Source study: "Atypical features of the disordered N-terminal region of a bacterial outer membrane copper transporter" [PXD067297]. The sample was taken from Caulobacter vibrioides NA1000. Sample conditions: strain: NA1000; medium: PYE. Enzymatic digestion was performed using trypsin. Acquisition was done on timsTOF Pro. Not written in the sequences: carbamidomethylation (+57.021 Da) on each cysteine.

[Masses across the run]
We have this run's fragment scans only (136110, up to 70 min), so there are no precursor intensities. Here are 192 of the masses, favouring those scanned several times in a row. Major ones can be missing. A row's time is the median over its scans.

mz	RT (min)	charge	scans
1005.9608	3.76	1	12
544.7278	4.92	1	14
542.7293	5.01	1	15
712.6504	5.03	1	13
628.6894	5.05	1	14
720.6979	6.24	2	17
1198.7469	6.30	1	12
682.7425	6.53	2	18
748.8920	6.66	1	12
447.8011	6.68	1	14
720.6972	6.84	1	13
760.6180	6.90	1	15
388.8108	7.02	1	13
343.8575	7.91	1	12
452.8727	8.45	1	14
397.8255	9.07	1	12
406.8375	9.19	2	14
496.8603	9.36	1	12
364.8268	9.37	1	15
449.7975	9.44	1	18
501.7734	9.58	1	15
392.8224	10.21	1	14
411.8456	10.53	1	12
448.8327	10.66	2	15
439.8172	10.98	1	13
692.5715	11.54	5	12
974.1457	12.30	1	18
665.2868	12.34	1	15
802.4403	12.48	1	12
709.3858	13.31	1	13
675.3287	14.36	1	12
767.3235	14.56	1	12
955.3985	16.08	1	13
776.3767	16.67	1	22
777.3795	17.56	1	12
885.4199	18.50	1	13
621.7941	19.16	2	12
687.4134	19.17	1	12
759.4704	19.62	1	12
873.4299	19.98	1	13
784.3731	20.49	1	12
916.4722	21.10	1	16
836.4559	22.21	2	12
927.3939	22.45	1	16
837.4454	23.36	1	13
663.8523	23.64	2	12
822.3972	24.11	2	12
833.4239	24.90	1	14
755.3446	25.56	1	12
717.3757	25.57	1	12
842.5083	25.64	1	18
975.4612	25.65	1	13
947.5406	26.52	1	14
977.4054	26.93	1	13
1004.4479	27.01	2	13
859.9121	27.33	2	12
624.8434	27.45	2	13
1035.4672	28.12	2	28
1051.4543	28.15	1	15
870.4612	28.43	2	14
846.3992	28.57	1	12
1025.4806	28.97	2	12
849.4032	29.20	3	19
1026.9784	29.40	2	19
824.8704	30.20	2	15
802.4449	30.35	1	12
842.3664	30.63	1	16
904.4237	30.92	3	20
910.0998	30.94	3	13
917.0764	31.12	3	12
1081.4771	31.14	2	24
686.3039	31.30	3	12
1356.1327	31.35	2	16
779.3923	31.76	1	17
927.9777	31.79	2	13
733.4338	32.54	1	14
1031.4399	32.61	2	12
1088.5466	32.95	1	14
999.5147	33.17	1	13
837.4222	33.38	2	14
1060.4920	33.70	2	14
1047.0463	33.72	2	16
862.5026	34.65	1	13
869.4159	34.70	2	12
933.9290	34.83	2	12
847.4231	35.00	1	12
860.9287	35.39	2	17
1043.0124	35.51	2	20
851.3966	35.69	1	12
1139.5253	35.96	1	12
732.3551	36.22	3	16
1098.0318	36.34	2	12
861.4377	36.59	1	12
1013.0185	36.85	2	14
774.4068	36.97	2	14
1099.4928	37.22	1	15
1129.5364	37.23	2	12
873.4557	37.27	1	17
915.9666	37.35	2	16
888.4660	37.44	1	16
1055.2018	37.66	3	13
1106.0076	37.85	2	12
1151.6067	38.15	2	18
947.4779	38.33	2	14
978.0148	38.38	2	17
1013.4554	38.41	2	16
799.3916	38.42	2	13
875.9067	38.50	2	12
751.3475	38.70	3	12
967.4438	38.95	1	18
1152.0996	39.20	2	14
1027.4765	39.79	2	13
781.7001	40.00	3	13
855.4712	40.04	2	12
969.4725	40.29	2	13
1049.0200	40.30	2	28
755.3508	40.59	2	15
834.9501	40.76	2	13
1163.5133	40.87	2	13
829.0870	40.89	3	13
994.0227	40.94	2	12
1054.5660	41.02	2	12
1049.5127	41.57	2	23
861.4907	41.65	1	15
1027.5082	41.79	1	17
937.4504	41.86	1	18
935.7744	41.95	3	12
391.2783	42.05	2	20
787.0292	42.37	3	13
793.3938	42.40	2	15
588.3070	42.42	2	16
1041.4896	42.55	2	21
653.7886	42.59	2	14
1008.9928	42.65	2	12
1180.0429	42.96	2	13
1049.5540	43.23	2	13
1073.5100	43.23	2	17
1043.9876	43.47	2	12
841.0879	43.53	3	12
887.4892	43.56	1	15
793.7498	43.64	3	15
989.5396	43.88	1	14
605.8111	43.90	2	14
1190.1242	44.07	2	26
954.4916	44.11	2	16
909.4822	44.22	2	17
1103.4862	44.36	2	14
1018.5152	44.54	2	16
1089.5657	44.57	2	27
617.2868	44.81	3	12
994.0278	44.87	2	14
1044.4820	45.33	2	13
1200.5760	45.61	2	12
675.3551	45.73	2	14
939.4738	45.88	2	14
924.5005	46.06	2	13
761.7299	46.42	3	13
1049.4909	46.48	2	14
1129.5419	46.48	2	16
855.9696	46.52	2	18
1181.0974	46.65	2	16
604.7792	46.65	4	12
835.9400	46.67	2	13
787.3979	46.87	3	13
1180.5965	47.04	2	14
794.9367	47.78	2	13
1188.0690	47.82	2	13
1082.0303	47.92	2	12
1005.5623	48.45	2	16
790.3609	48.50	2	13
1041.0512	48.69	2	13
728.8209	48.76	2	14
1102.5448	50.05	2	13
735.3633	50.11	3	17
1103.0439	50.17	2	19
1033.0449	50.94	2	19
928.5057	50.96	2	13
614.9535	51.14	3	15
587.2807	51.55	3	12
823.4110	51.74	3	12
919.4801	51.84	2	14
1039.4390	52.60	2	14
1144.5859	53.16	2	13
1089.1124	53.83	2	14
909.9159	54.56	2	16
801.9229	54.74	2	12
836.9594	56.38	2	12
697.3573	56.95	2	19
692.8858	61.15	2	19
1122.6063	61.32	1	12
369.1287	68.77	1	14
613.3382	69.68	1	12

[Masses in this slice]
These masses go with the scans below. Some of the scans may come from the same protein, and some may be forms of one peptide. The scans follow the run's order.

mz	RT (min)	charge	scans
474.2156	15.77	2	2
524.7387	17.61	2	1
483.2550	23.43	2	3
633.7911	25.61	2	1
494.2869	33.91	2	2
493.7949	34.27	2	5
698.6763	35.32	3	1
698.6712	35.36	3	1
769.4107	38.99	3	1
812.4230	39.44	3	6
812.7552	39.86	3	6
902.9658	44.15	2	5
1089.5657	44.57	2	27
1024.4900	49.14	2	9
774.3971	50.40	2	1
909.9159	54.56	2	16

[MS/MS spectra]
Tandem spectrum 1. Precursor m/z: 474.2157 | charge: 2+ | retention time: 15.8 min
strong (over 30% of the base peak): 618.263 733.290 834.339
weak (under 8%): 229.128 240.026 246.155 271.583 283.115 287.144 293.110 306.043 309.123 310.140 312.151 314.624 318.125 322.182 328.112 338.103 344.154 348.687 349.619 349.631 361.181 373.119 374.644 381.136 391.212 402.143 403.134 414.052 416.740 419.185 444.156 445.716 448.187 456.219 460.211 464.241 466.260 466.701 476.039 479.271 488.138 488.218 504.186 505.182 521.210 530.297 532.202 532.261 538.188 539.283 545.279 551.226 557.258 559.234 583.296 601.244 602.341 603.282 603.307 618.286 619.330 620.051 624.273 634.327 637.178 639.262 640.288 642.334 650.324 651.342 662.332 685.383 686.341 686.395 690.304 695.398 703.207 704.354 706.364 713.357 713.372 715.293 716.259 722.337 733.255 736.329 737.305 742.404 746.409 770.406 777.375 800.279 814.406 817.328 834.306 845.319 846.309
Fragment assignments: y2-NH3+ at 229.128, y2+ at 246.155, b3-H2O+ at 312.151, y3-NH3+ at 344.154, y3+ at 361.181, internal-PCDA at 444.156, y4-NH3+ at 504.186, y4+ at 521.210, y5+ at 618.263, y6-NH3+ at 716.259, y6+ at 733.290, y7+ at 834.339
Peptide call: ITDPCDAR (confidence 0.99)

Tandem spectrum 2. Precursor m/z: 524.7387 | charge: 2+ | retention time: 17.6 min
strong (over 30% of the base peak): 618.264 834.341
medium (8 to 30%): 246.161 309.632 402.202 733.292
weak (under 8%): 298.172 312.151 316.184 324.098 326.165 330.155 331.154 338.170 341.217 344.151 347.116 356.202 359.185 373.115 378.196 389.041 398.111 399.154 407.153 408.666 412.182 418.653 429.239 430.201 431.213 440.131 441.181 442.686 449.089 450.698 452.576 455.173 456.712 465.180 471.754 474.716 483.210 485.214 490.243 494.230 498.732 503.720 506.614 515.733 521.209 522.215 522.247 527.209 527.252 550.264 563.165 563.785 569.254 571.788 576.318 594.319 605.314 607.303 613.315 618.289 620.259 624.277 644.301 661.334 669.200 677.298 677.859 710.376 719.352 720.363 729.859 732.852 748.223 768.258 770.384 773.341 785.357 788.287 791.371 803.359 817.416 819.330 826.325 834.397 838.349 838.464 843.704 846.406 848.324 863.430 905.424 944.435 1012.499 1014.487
Against scan 1, the neutral mass is about 101.05 Da heavier. Shared peaks include that scan's y4+, y5+, y6+ and y7+.
Fragment assignments: b3-H2O+ at 298.172, y5++ at 309.632, b3+ at 316.184, y3-NH3+ at 344.151, internal-DPC at 373.115, y7-H2O++ at 408.666, b4+ at 431.213, precursor-H2O++ at 515.733, y4+ at 521.209, y5+ at 618.264, y6+ at 733.292, y7+ at 834.341
Peptide call: TITDPCDAR (confidence 0.95)

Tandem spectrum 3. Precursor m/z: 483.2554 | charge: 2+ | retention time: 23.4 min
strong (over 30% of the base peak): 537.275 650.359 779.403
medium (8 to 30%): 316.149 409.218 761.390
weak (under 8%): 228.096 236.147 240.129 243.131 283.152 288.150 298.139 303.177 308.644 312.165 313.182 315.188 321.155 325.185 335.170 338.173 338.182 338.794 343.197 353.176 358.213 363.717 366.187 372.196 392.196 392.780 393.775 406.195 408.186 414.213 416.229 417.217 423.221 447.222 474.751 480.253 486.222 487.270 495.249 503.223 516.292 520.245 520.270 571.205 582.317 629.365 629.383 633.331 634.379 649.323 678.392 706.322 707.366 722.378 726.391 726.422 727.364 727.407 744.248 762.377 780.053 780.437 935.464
Fragment assignments: internal-EI at 243.131, b3-H2O+ at 298.139, b3+ at 316.149, y2-NH3+ at 321.155, y2+ at 338.182, y3-NH3+ at 392.196, y3+ at 409.218, y4+ at 480.253, y5-NH3+ at 520.245, y5+ at 537.275, y6-NH3+ at 633.331, y6+ at 650.359, y7-H2O+ at 761.390, y7-NH3+ at 762.377, y7+ at 779.403
Peptide call: SVEIGAAYR (confidence 0.99)

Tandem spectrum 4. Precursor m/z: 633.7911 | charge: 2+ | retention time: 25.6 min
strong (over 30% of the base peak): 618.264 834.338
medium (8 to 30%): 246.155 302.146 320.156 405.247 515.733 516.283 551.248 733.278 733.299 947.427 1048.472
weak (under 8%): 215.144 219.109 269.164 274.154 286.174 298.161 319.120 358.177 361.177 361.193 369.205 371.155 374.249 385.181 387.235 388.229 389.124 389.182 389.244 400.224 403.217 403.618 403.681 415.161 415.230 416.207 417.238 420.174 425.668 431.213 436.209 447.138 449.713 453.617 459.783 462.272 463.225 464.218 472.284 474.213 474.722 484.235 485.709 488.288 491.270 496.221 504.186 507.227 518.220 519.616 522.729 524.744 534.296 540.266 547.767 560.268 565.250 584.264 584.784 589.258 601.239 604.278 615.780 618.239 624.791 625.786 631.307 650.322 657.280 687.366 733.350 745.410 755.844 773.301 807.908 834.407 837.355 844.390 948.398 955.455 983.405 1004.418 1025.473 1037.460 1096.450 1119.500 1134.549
Relative to scan 2, this peptide measures about 218.10 Da heavier. Recurring here: scan 2's y5+, y6+ and y7+. Moved by the same mass: that scan's b3+ to 534.296 (b5+ here).
Fragment assignments: b2+ at 219.109, y2+ at 246.155, internal-ATI at 286.174, b3-H2O+ at 302.146, b3+ at 320.156, y3+ at 361.177, b4-H2O+ at 415.230, internal-TITD at 431.213, y8++ at 474.213, y4-NH3+ at 504.186, y9-H2O++ at 515.733, b5-H2O+ at 516.283, y9++ at 524.744, b5+ at 534.296, y10-H2O++ at 551.248, y10++ at 560.268, y5-NH3+ at 601.239, y5+ at 618.264, precursor-H2O++ at 624.791, b6-H2O+ at 631.307, y6+ at 733.299, y7+ at 834.338, y8+ at 947.427, y9+ at 1048.472, y10+ at 1119.500
Peptide call: FATITDPCDAR (confidence 0.99)

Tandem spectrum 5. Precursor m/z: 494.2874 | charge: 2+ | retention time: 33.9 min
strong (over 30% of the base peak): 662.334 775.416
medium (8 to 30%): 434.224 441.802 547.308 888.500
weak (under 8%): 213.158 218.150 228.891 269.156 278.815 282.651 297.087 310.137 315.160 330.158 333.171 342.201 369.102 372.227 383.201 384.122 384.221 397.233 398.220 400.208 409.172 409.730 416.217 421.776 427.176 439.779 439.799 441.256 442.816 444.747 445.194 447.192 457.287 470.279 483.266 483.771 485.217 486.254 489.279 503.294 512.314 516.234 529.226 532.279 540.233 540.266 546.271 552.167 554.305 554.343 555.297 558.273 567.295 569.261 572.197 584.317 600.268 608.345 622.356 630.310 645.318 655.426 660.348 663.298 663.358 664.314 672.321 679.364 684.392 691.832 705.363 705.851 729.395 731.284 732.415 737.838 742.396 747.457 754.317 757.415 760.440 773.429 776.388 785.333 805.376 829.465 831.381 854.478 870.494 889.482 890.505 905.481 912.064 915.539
Fragment assignments: b2+ at 213.158, y2+ at 218.150, y3-H2O+ at 315.160, y3+ at 333.171, internal-LIN[+0.9840] at 342.201, y4-H2O+ at 416.217, y4+ at 434.224, y8++ at 444.747, internal-N[+0.9840]LTD at 445.194, y5+ at 547.308, y6+ at 662.334, y7-H2O+ at 757.415, y7+ at 775.416, y8-H2O+ at 870.494, y8+ at 888.500
Peptide call: VLIN[+0.9840]LTDAK (confidence 0.99)

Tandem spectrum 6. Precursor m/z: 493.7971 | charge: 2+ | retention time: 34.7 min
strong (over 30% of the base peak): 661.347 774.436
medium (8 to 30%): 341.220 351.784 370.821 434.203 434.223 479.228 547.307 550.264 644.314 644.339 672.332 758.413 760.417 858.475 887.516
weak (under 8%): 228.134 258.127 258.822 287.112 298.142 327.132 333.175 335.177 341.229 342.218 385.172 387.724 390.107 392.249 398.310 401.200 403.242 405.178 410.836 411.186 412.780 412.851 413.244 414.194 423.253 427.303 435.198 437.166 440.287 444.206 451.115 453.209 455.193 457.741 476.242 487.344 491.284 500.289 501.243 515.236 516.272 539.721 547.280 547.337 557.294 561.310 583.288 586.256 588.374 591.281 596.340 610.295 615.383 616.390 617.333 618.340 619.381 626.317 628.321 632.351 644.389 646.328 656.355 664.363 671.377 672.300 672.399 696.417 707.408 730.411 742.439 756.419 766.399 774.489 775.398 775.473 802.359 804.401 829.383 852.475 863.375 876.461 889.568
Against scan 5, the neutral mass is about 0.98 Da lighter. Recurring here: that scan's y3+, y4+ and y5+. Shifted by that mass: that scan's y6+ to 661.347, y7+ to 774.436, y8+ to 887.516.
Fragment assignments: internal-IN at 228.134, y3+ at 333.175, internal-LIN at 341.220, y7++ at 387.724, internal-LTDA at 401.200, b4-NH3+ at 423.253, y4+ at 434.223, b4+ at 440.287, internal-NLTD at 444.206, y5+ at 547.307, y6-NH3+ at 644.314, y6+ at 661.347, y7-H2O+ at 756.419, y7+ at 774.436, y8+ at 887.516
Peptide call: VLINLTDAK (confidence 0.99)

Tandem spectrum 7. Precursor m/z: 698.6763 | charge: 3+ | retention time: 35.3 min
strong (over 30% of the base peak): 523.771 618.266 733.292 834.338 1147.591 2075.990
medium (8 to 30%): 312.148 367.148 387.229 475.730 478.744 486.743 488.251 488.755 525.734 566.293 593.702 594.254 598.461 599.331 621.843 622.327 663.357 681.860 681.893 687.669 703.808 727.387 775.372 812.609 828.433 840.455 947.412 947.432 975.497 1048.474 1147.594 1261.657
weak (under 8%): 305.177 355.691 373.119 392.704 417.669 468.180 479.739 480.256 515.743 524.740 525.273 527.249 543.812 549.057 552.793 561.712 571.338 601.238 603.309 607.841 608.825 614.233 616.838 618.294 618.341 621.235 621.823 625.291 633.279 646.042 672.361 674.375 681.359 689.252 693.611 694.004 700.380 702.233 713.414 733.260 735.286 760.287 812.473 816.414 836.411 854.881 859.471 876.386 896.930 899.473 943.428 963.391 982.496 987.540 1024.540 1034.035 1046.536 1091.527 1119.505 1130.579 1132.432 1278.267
Compared with scan 4, this peptide measures about 827.44 Da heavier. Shared peaks include scan 4's y5+, y6+, y7+, y8+, y9+, y9++ and y10+. Moved by the same mass: that scan's b2+ to 1046.536 (b9+ here), b3+ to 1147.591 (b10+ here).
Fragment assignments: y6++ at 367.148, internal-DPC at 373.119, y7++ at 417.669, b8-NH3++ at 479.739, b8++ at 488.251, b8++ isotope at 488.755, y9-H2O++ at 515.743, b9++ at 523.771, y9++ at 524.740, b5+ at 599.331, y5-NH3+ at 601.238, y5+ at 618.266, b11-H2O++ at 621.843, b11-NH3++ at 622.327, b12-H2O++ at 672.361, b12++ at 681.359, b6+ at 727.387, y6+ at 733.292, b7+ at 828.433, y7+ at 834.338, y8+ at 947.432, b8+ at 975.497, b9+ at 1046.536, y9+ at 1048.474, y10+ at 1119.505, b10-NH3+ at 1130.579, b10+ at 1147.591
Peptide call: FRPPTQTFATITDPCDAR (confidence 0.99)

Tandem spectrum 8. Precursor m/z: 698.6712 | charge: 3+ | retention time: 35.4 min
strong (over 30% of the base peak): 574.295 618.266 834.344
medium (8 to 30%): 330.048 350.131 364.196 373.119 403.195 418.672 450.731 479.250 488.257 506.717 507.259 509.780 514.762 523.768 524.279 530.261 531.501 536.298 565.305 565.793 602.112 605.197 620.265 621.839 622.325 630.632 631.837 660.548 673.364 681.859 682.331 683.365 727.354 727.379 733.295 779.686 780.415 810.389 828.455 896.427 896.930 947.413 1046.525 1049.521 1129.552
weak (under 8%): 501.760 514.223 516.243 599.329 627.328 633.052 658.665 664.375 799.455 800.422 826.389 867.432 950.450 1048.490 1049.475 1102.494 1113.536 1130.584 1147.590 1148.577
Same precursor as scan 7 and at about the same time. Shared peaks include that scan's b9+, b9++, b10+, y5+, y6+, y7+, y8+ and y9+.
Fragment assignments: b6++ at 364.196, internal-DPC at 373.119, b8-H2O++ at 479.250, b8++ at 488.257, b9-H2O++ at 514.762, b9++ at 523.768, b10-NH3++ at 565.793, b10++ at 574.295, b5+ at 599.329, y5+ at 618.266, b11-H2O++ at 621.839, b11-NH3++ at 622.325, b6+ at 727.379, y6+ at 733.295, y7+ at 834.344, b15++ at 867.432, y8+ at 947.413, b9+ at 1046.525, y9+ at 1048.490, y10-NH3+ at 1102.494, b10-NH3+ at 1130.584, b10+ at 1147.590
Peptide call: FRPPTQTFATITDPCDAR (confidence 0.99)

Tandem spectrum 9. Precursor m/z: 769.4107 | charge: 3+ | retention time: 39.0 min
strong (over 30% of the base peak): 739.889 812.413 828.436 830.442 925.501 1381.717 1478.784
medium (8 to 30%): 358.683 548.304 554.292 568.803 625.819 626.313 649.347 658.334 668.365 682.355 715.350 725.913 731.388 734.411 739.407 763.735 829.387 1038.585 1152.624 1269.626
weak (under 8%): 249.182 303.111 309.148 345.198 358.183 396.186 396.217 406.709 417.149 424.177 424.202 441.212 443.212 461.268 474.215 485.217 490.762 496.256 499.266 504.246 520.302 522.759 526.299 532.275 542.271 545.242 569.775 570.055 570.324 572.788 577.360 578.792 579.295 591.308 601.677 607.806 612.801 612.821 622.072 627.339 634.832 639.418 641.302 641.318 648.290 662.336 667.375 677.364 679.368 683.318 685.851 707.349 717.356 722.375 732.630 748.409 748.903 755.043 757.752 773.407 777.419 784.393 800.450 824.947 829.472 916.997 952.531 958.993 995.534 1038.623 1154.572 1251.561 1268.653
Fragment assignments: internal-CAA at 303.111, b7++ at 358.183, y8++ at 406.709, y5+ at 461.268, b4+ at 474.215, b5+ at 545.242, y6+ at 548.304, internal-PAGTNI at 554.292, b12-H2O++ at 568.803, b13-H2O++ at 625.819, b13-NH3++ at 626.313, y12++ at 627.339, b13++ at 634.832, b6-NH3+ at 641.302, y7+ at 649.347, b6+ at 658.334, b14-H2O++ at 682.355, b7+ at 715.350, y15-NH3++ at 731.388, b15-NH3++ at 739.407, y15++ at 739.889, precursor-NH3+++ at 763.735, y8+ at 812.413, y17++ at 824.947, b8+ at 828.436, y19++ at 916.997, b9+ at 925.501, y20++ at 952.531, y10+ at 1038.585, y11+ at 1152.624, b13+ at 1268.653, b14+ at 1381.717, y15+ at 1478.784
Peptide call: KNCAALGIPAGTNIIYTSSVAGK (confidence 0.99)

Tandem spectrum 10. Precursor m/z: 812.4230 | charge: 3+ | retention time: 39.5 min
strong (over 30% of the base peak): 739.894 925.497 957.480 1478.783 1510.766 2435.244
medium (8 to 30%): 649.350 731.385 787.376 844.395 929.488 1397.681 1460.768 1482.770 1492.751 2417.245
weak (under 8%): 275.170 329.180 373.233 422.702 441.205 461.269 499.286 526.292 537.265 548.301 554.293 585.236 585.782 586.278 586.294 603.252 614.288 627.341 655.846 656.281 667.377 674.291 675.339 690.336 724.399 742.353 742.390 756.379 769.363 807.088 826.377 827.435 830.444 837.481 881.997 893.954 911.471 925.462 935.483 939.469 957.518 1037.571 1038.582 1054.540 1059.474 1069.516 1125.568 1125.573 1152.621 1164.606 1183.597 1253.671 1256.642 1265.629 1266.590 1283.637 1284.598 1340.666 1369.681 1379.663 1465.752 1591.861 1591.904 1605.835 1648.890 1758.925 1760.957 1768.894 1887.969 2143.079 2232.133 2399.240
Relative to scan 9, this peptide measures about 129.04 Da heavier. The peaks in common include scan 9's y5+, y6+, y7+, y10+, y11+, y12++, y15+ and y15++. Moved by the same mass, divided by the ion's charge: scan 9's b4+ to 603.252 (b5+ here), b5+ to 674.291 (b6+ here), b6+ to 787.376 (b7+ here), b7+ to 844.395 (b8+ here), b7++ to 422.702 (b8++ here).
Fragment assignments: y3+ at 275.170, internal-TNI at 329.180, b8++ at 422.702, internal-PAGTN at 441.205, y5+ at 461.269, y6+ at 548.301, internal-PAGTNI at 554.293, b5-H2O+ at 585.236, b5+ at 603.252, y12++ at 627.341, y7+ at 649.350, y13++ at 655.846, b6-H2O+ at 656.281, b6+ at 674.291, b14-H2O++ at 690.336, y15-NH3++ at 731.385, y15++ at 739.894, b7-H2O+ at 769.363, b7+ at 787.376, b8-H2O+ at 826.377, b8+ at 844.395, b17++ at 893.954, y9+ at 925.497, a9+ at 929.488, b18-H2O++ at 935.483, b9-H2O+ at 939.469, b9+ at 957.480, y10+ at 1038.582, b10+ at 1054.540, b11+ at 1125.573, y11+ at 1152.621, y12+ at 1253.671, b13-H2O+ at 1265.629, b13+ at 1283.637, a14+ at 1369.681, b14-H2O+ at 1379.663, b14+ at 1397.681, y15-H2O+ at 1460.768, y15+ at 1478.783, a15+ at 1482.770, b15-H2O+ at 1492.751, b15+ at 1510.766, y16+ at 1591.861, b16-H2O+ at 1605.835, y17+ at 1648.890, b17-H2O+ at 1768.894, b18+ at 1887.969, b21-H2O+ at 2143.079, b22+ at 2232.133, precursor+ at 2435.244
Peptide call: EKNCAALGIPAGTNIIYTSSVAGK (confidence 0.99)

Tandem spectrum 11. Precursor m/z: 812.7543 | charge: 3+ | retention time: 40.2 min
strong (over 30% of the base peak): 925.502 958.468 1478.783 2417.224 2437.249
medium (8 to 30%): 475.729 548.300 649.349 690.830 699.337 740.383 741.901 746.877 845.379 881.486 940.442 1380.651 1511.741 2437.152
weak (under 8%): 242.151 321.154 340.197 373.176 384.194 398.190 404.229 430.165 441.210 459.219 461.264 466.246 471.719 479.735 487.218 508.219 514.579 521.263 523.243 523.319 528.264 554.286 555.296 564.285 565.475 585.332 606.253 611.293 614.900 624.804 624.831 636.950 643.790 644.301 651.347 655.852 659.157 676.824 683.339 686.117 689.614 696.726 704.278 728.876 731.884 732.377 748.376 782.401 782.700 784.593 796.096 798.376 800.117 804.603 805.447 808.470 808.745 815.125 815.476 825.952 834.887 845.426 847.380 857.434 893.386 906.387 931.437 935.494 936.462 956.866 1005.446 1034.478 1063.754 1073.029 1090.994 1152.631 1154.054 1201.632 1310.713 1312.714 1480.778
Relative to scan 10, the neutral mass is about 0.99 Da heavier. The peaks in common include that scan's y5+, y6+, y7+, y9+, y11+, y13++ and y15+. Moved by the same mass: scan 10's b8+ to 845.379, b9+ to 958.468, b15+ to 1511.741.
Fragment assignments: internal-ALG at 242.151, b3+ at 373.176, internal-PAGTN at 441.210, y5+ at 461.264, b9++ at 479.735, b10++ at 528.264, y6+ at 548.300, y7+ at 649.349, y13++ at 655.852, b14-H2O++ at 690.830, b8+ at 845.379, y18++ at 881.486, y9+ at 925.502, b18-NH3++ at 936.462, b9-H2O+ at 940.442, b9+ at 958.468, b21-NH3++ at 1073.029, y11+ at 1152.631, y13+ at 1310.713, b14-H2O+ at 1380.651, y15+ at 1478.783, b15+ at 1511.741
Peptide call: EKN[+0.9840]CAALGIPAGTNIIYTSSVAGK (confidence 0.85)

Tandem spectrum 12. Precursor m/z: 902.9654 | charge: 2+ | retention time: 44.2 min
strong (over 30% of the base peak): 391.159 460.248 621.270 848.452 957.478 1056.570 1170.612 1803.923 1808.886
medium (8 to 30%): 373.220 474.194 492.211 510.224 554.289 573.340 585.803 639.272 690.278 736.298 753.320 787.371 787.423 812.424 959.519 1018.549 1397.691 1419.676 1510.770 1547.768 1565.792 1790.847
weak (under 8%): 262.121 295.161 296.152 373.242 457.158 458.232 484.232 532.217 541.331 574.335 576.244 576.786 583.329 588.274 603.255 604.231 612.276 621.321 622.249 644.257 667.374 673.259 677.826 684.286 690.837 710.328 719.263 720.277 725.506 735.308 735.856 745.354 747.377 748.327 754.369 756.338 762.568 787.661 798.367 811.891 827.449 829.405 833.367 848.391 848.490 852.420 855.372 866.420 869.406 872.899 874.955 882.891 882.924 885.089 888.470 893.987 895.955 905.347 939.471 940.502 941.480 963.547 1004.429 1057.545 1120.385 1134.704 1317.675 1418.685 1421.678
Relative to scan 10, this peptide measures about 630.33 Da lighter. Shared peaks include scan 10's b5+, b7+, b9+, b14+ and b15+. Moved by the same mass: that scan's y9+ to 295.161 (y2+ here), y15+ to 848.452 (y8+ here), y17+ to 1018.549 (y10+ here).
Fragment assignments: y2+ at 295.161, b4+ at 532.217, b11-H2O++ at 554.289, b5+ at 603.255, b14-NH3++ at 690.837, b15-NH3++ at 747.377, b7+ at 787.371, b16++ at 812.424, y8+ at 848.452, b9-H2O+ at 939.471, b9+ at 957.478, y10+ at 1018.549, b14+ at 1397.691, b15+ at 1510.770, y15+ at 1547.768
Peptide call: EKNCAALGIPAGTNIIY (confidence 0.99)

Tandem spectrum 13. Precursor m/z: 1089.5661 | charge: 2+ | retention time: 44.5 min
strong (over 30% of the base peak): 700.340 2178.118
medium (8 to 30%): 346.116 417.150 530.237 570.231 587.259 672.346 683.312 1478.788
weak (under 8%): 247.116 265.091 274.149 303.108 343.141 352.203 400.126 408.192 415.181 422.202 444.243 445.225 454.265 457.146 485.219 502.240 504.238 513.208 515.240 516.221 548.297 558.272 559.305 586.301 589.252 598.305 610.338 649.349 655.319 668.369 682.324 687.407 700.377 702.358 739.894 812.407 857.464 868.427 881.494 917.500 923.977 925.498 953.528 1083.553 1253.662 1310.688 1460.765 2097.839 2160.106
Relative to scan 9, the neutral mass is about 128.09 Da lighter. Shared peaks include that scan's y6+, y7+, y8+, y15+ and y15++. Shifted by that mass: that scan's b4+ to 346.116 (b3+ here), b5+ to 417.150 (b4+ here), b6+ to 530.237 (b5+ here), b7+ to 587.259 (b6+ here), b8+ to 700.340 (b7+ here).
Fragment assignments: internal-CAA at 303.108, b3+ at 346.116, b4-NH3+ at 400.126, b4+ at 417.150, y5-NH3+ at 444.243, a5+ at 502.240, b5-NH3+ at 513.208, b5+ at 530.237, y6+ at 548.297, b6-NH3+ at 570.231, b6+ at 587.259, y7+ at 649.349, a7+ at 672.346, b7-H2O+ at 682.324, b7-NH3+ at 683.312, b7+ at 700.340, y15++ at 739.894, y8+ at 812.407, b9+ at 868.427, y18++ at 881.494, y9+ at 925.498, y12+ at 1253.662, y13+ at 1310.688, y15-H2O+ at 1460.765, y15+ at 1478.788, precursor+ at 2178.118
Peptide call: NCAALGIPAGTNIIYTSSVAGK (confidence 0.99)

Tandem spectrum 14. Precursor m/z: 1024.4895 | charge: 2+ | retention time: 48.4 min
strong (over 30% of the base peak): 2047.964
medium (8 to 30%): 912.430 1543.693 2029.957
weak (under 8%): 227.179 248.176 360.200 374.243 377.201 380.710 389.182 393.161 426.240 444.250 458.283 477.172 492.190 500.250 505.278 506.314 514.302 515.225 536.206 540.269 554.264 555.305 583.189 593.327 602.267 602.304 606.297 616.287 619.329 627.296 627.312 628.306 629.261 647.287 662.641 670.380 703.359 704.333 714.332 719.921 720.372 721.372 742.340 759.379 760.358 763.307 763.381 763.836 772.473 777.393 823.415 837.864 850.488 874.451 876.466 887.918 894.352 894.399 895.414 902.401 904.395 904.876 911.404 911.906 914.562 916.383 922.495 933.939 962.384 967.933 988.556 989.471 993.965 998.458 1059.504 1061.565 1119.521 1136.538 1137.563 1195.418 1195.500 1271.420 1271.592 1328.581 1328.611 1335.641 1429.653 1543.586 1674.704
Fragment assignments: b2+ at 227.179, b3+ at 374.243, y3+ at 377.201, internal-FMN at 393.161, b4+ at 505.278, y4+ at 540.269, b5-NH3+ at 602.304, b5+ at 619.329, y5+ at 627.296, b6-NH3+ at 703.359, y6+ at 714.332, b6+ at 720.372, b7-H2O+ at 759.379, b7-NH3+ at 760.358, y14-NH3++ at 763.836, b7+ at 777.393, y15++ at 837.864, b8+ at 874.451, y8-NH3+ at 895.414, y16-H2O++ at 902.401, y16++ at 911.404, y8+ at 912.430, y17++ at 967.933, b9+ at 989.471, y9+ at 1059.504, b10-NH3+ at 1119.521, b10+ at 1136.538, y11+ at 1271.592, y12+ at 1328.611, y13+ at 1429.653, y14+ at 1543.693, y15+ at 1674.704, precursor+ at 2047.964
Peptide call: ILFMNTGPDFPTSSYETK (confidence 0.99)

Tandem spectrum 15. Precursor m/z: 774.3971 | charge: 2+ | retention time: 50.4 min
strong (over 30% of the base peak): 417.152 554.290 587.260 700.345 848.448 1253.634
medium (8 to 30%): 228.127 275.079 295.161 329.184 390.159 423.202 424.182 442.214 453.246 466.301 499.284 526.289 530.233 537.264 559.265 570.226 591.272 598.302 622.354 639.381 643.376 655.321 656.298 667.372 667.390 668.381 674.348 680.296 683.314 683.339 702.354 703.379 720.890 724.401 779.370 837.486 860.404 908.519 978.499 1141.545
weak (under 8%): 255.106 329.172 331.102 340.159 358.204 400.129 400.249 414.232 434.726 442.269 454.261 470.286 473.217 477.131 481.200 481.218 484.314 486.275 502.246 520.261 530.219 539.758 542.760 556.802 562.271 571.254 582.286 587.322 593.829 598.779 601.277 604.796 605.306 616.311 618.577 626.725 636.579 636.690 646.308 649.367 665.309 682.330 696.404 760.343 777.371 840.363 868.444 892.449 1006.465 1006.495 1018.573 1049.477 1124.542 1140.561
Relative to scan 12, this peptide measures about 257.14 Da lighter. The peaks in common include scan 12's y2+ and y8+. Moved by the same mass: that scan's b4+ to 275.079 (b2+ here), b7+ to 530.233 (b5+ here), b9+ to 700.345 (b7+ here), b14+ to 1140.561 (b12+ here), b15+ to 1253.634 (b13+ here).
Fragment assignments: b2+ at 275.079, y2+ at 295.161, internal-TNI at 329.184, b4-NH3+ at 400.129, b4+ at 417.152, a5+ at 502.246, b5+ at 530.233, internal-PAGTNI at 554.290, a6+ at 559.265, b6-NH3+ at 570.226, b6+ at 587.260, b7-H2O+ at 682.330, b7-NH3+ at 683.314, b7+ at 700.345, y8+ at 848.448, b9+ at 868.444, y10+ at 1018.573, b12+ at 1140.561, b13+ at 1253.634
Peptide call: NCAALGIPAGTNIIY (confidence 0.99)

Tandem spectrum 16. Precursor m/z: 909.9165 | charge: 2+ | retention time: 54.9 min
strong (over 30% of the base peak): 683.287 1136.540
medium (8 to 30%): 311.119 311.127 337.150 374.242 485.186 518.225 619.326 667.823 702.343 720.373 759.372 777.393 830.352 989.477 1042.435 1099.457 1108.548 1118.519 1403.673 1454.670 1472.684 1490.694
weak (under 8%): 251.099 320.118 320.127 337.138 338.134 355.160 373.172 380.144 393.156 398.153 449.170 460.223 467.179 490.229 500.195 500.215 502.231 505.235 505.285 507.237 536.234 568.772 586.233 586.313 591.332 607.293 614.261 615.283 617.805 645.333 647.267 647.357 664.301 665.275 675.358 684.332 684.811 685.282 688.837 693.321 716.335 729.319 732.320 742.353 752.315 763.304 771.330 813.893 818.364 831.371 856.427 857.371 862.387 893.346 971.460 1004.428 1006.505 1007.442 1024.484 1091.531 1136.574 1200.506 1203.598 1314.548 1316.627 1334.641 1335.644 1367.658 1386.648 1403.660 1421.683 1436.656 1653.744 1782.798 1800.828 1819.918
Against scan 14, the neutral mass is about 229.15 Da lighter. Recurring here: scan 14's b3+, b4+, b5+, b6+, b7+, b9+ and b10+. Shifted by that mass: scan 14's y4+ to 311.127 (y2+ here), y5+ to 398.153 (y3+ here), y6+ to 485.186 (y4+ here), y8+ to 683.287 (y6+ here), y9+ to 830.352 (y7+ here).
Fragment assignments: y2+ at 311.127, internal-SSY at 338.134, internal-PTSS at 373.172, b3+ at 374.242, y3-H2O+ at 380.144, internal-FMN at 393.156, y3+ at 398.153, y4-H2O+ at 467.179, y4+ at 485.186, b4+ at 505.285, internal-PTSSY at 536.234, y5+ at 586.233, a5+ at 591.332, b5+ at 619.326, y6-H2O+ at 665.275, y6+ at 683.287, b6+ at 720.373, b7+ at 777.393, y7+ at 830.352, b8-H2O+ at 856.427, b9-H2O+ at 971.460, b9+ at 989.477, y9+ at 1042.435, y10+ at 1099.457, a10+ at 1108.548, b10-H2O+ at 1118.519, b10+ at 1136.540, y11+ at 1200.506, y12+ at 1314.548, b12-H2O+ at 1316.627, b12+ at 1334.641, b13-H2O+ at 1403.660, b13+ at 1421.683, b14-H2O+ at 1490.694, b15-H2O+ at 1653.744
Peptide call: ILFMNTGPDFPTSSYE (confidence 0.99)

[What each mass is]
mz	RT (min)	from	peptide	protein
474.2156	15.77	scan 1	ITDPCDAR	chvT
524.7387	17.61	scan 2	TITDPCDAR	chvT
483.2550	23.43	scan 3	SVEIGAAYR	chvT
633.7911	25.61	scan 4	FATITDPCDAR	chvT
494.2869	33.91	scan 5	VLIN[+0.9840]LTDAK	chvT
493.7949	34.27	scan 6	VLINLTDAK	chvT
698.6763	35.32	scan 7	FRPPTQTFATITDPCDAR	chvT
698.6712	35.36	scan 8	FRPPTQTFATITDPCDAR	chvT
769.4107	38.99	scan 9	KNCAALGIPAGTNIIYTSSVAGK	chvT
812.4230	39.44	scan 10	EKNCAALGIPAGTNIIYTSSVAGK	chvT
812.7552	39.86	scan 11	EKN[+0.9840]CAALGIPAGTNIIYTSSVAGK	chvT
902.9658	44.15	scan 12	EKNCAALGIPAGTNIIY	chvT
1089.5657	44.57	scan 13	NCAALGIPAGTNIIYTSSVAGK	chvT
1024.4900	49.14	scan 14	ILFMNTGPDFPTSSYETK	chvT
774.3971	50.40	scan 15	NCAALGIPAGTNIIY	chvT
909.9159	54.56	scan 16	ILFMNTGPDFPTSSYE	chvT

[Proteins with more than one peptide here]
- Scans 1, 2, 3, 4, 5, 6, 7, 8, 9, 10, 11, 12, 13, 14, 15 and 16: 13 peptides of TonB-dependent outer membrane receptor ChvT (chvT, A0A0H3CCA6). These scans cover residues 676-693, 712-720, 764-790 and 796-819 of its 1093 residues.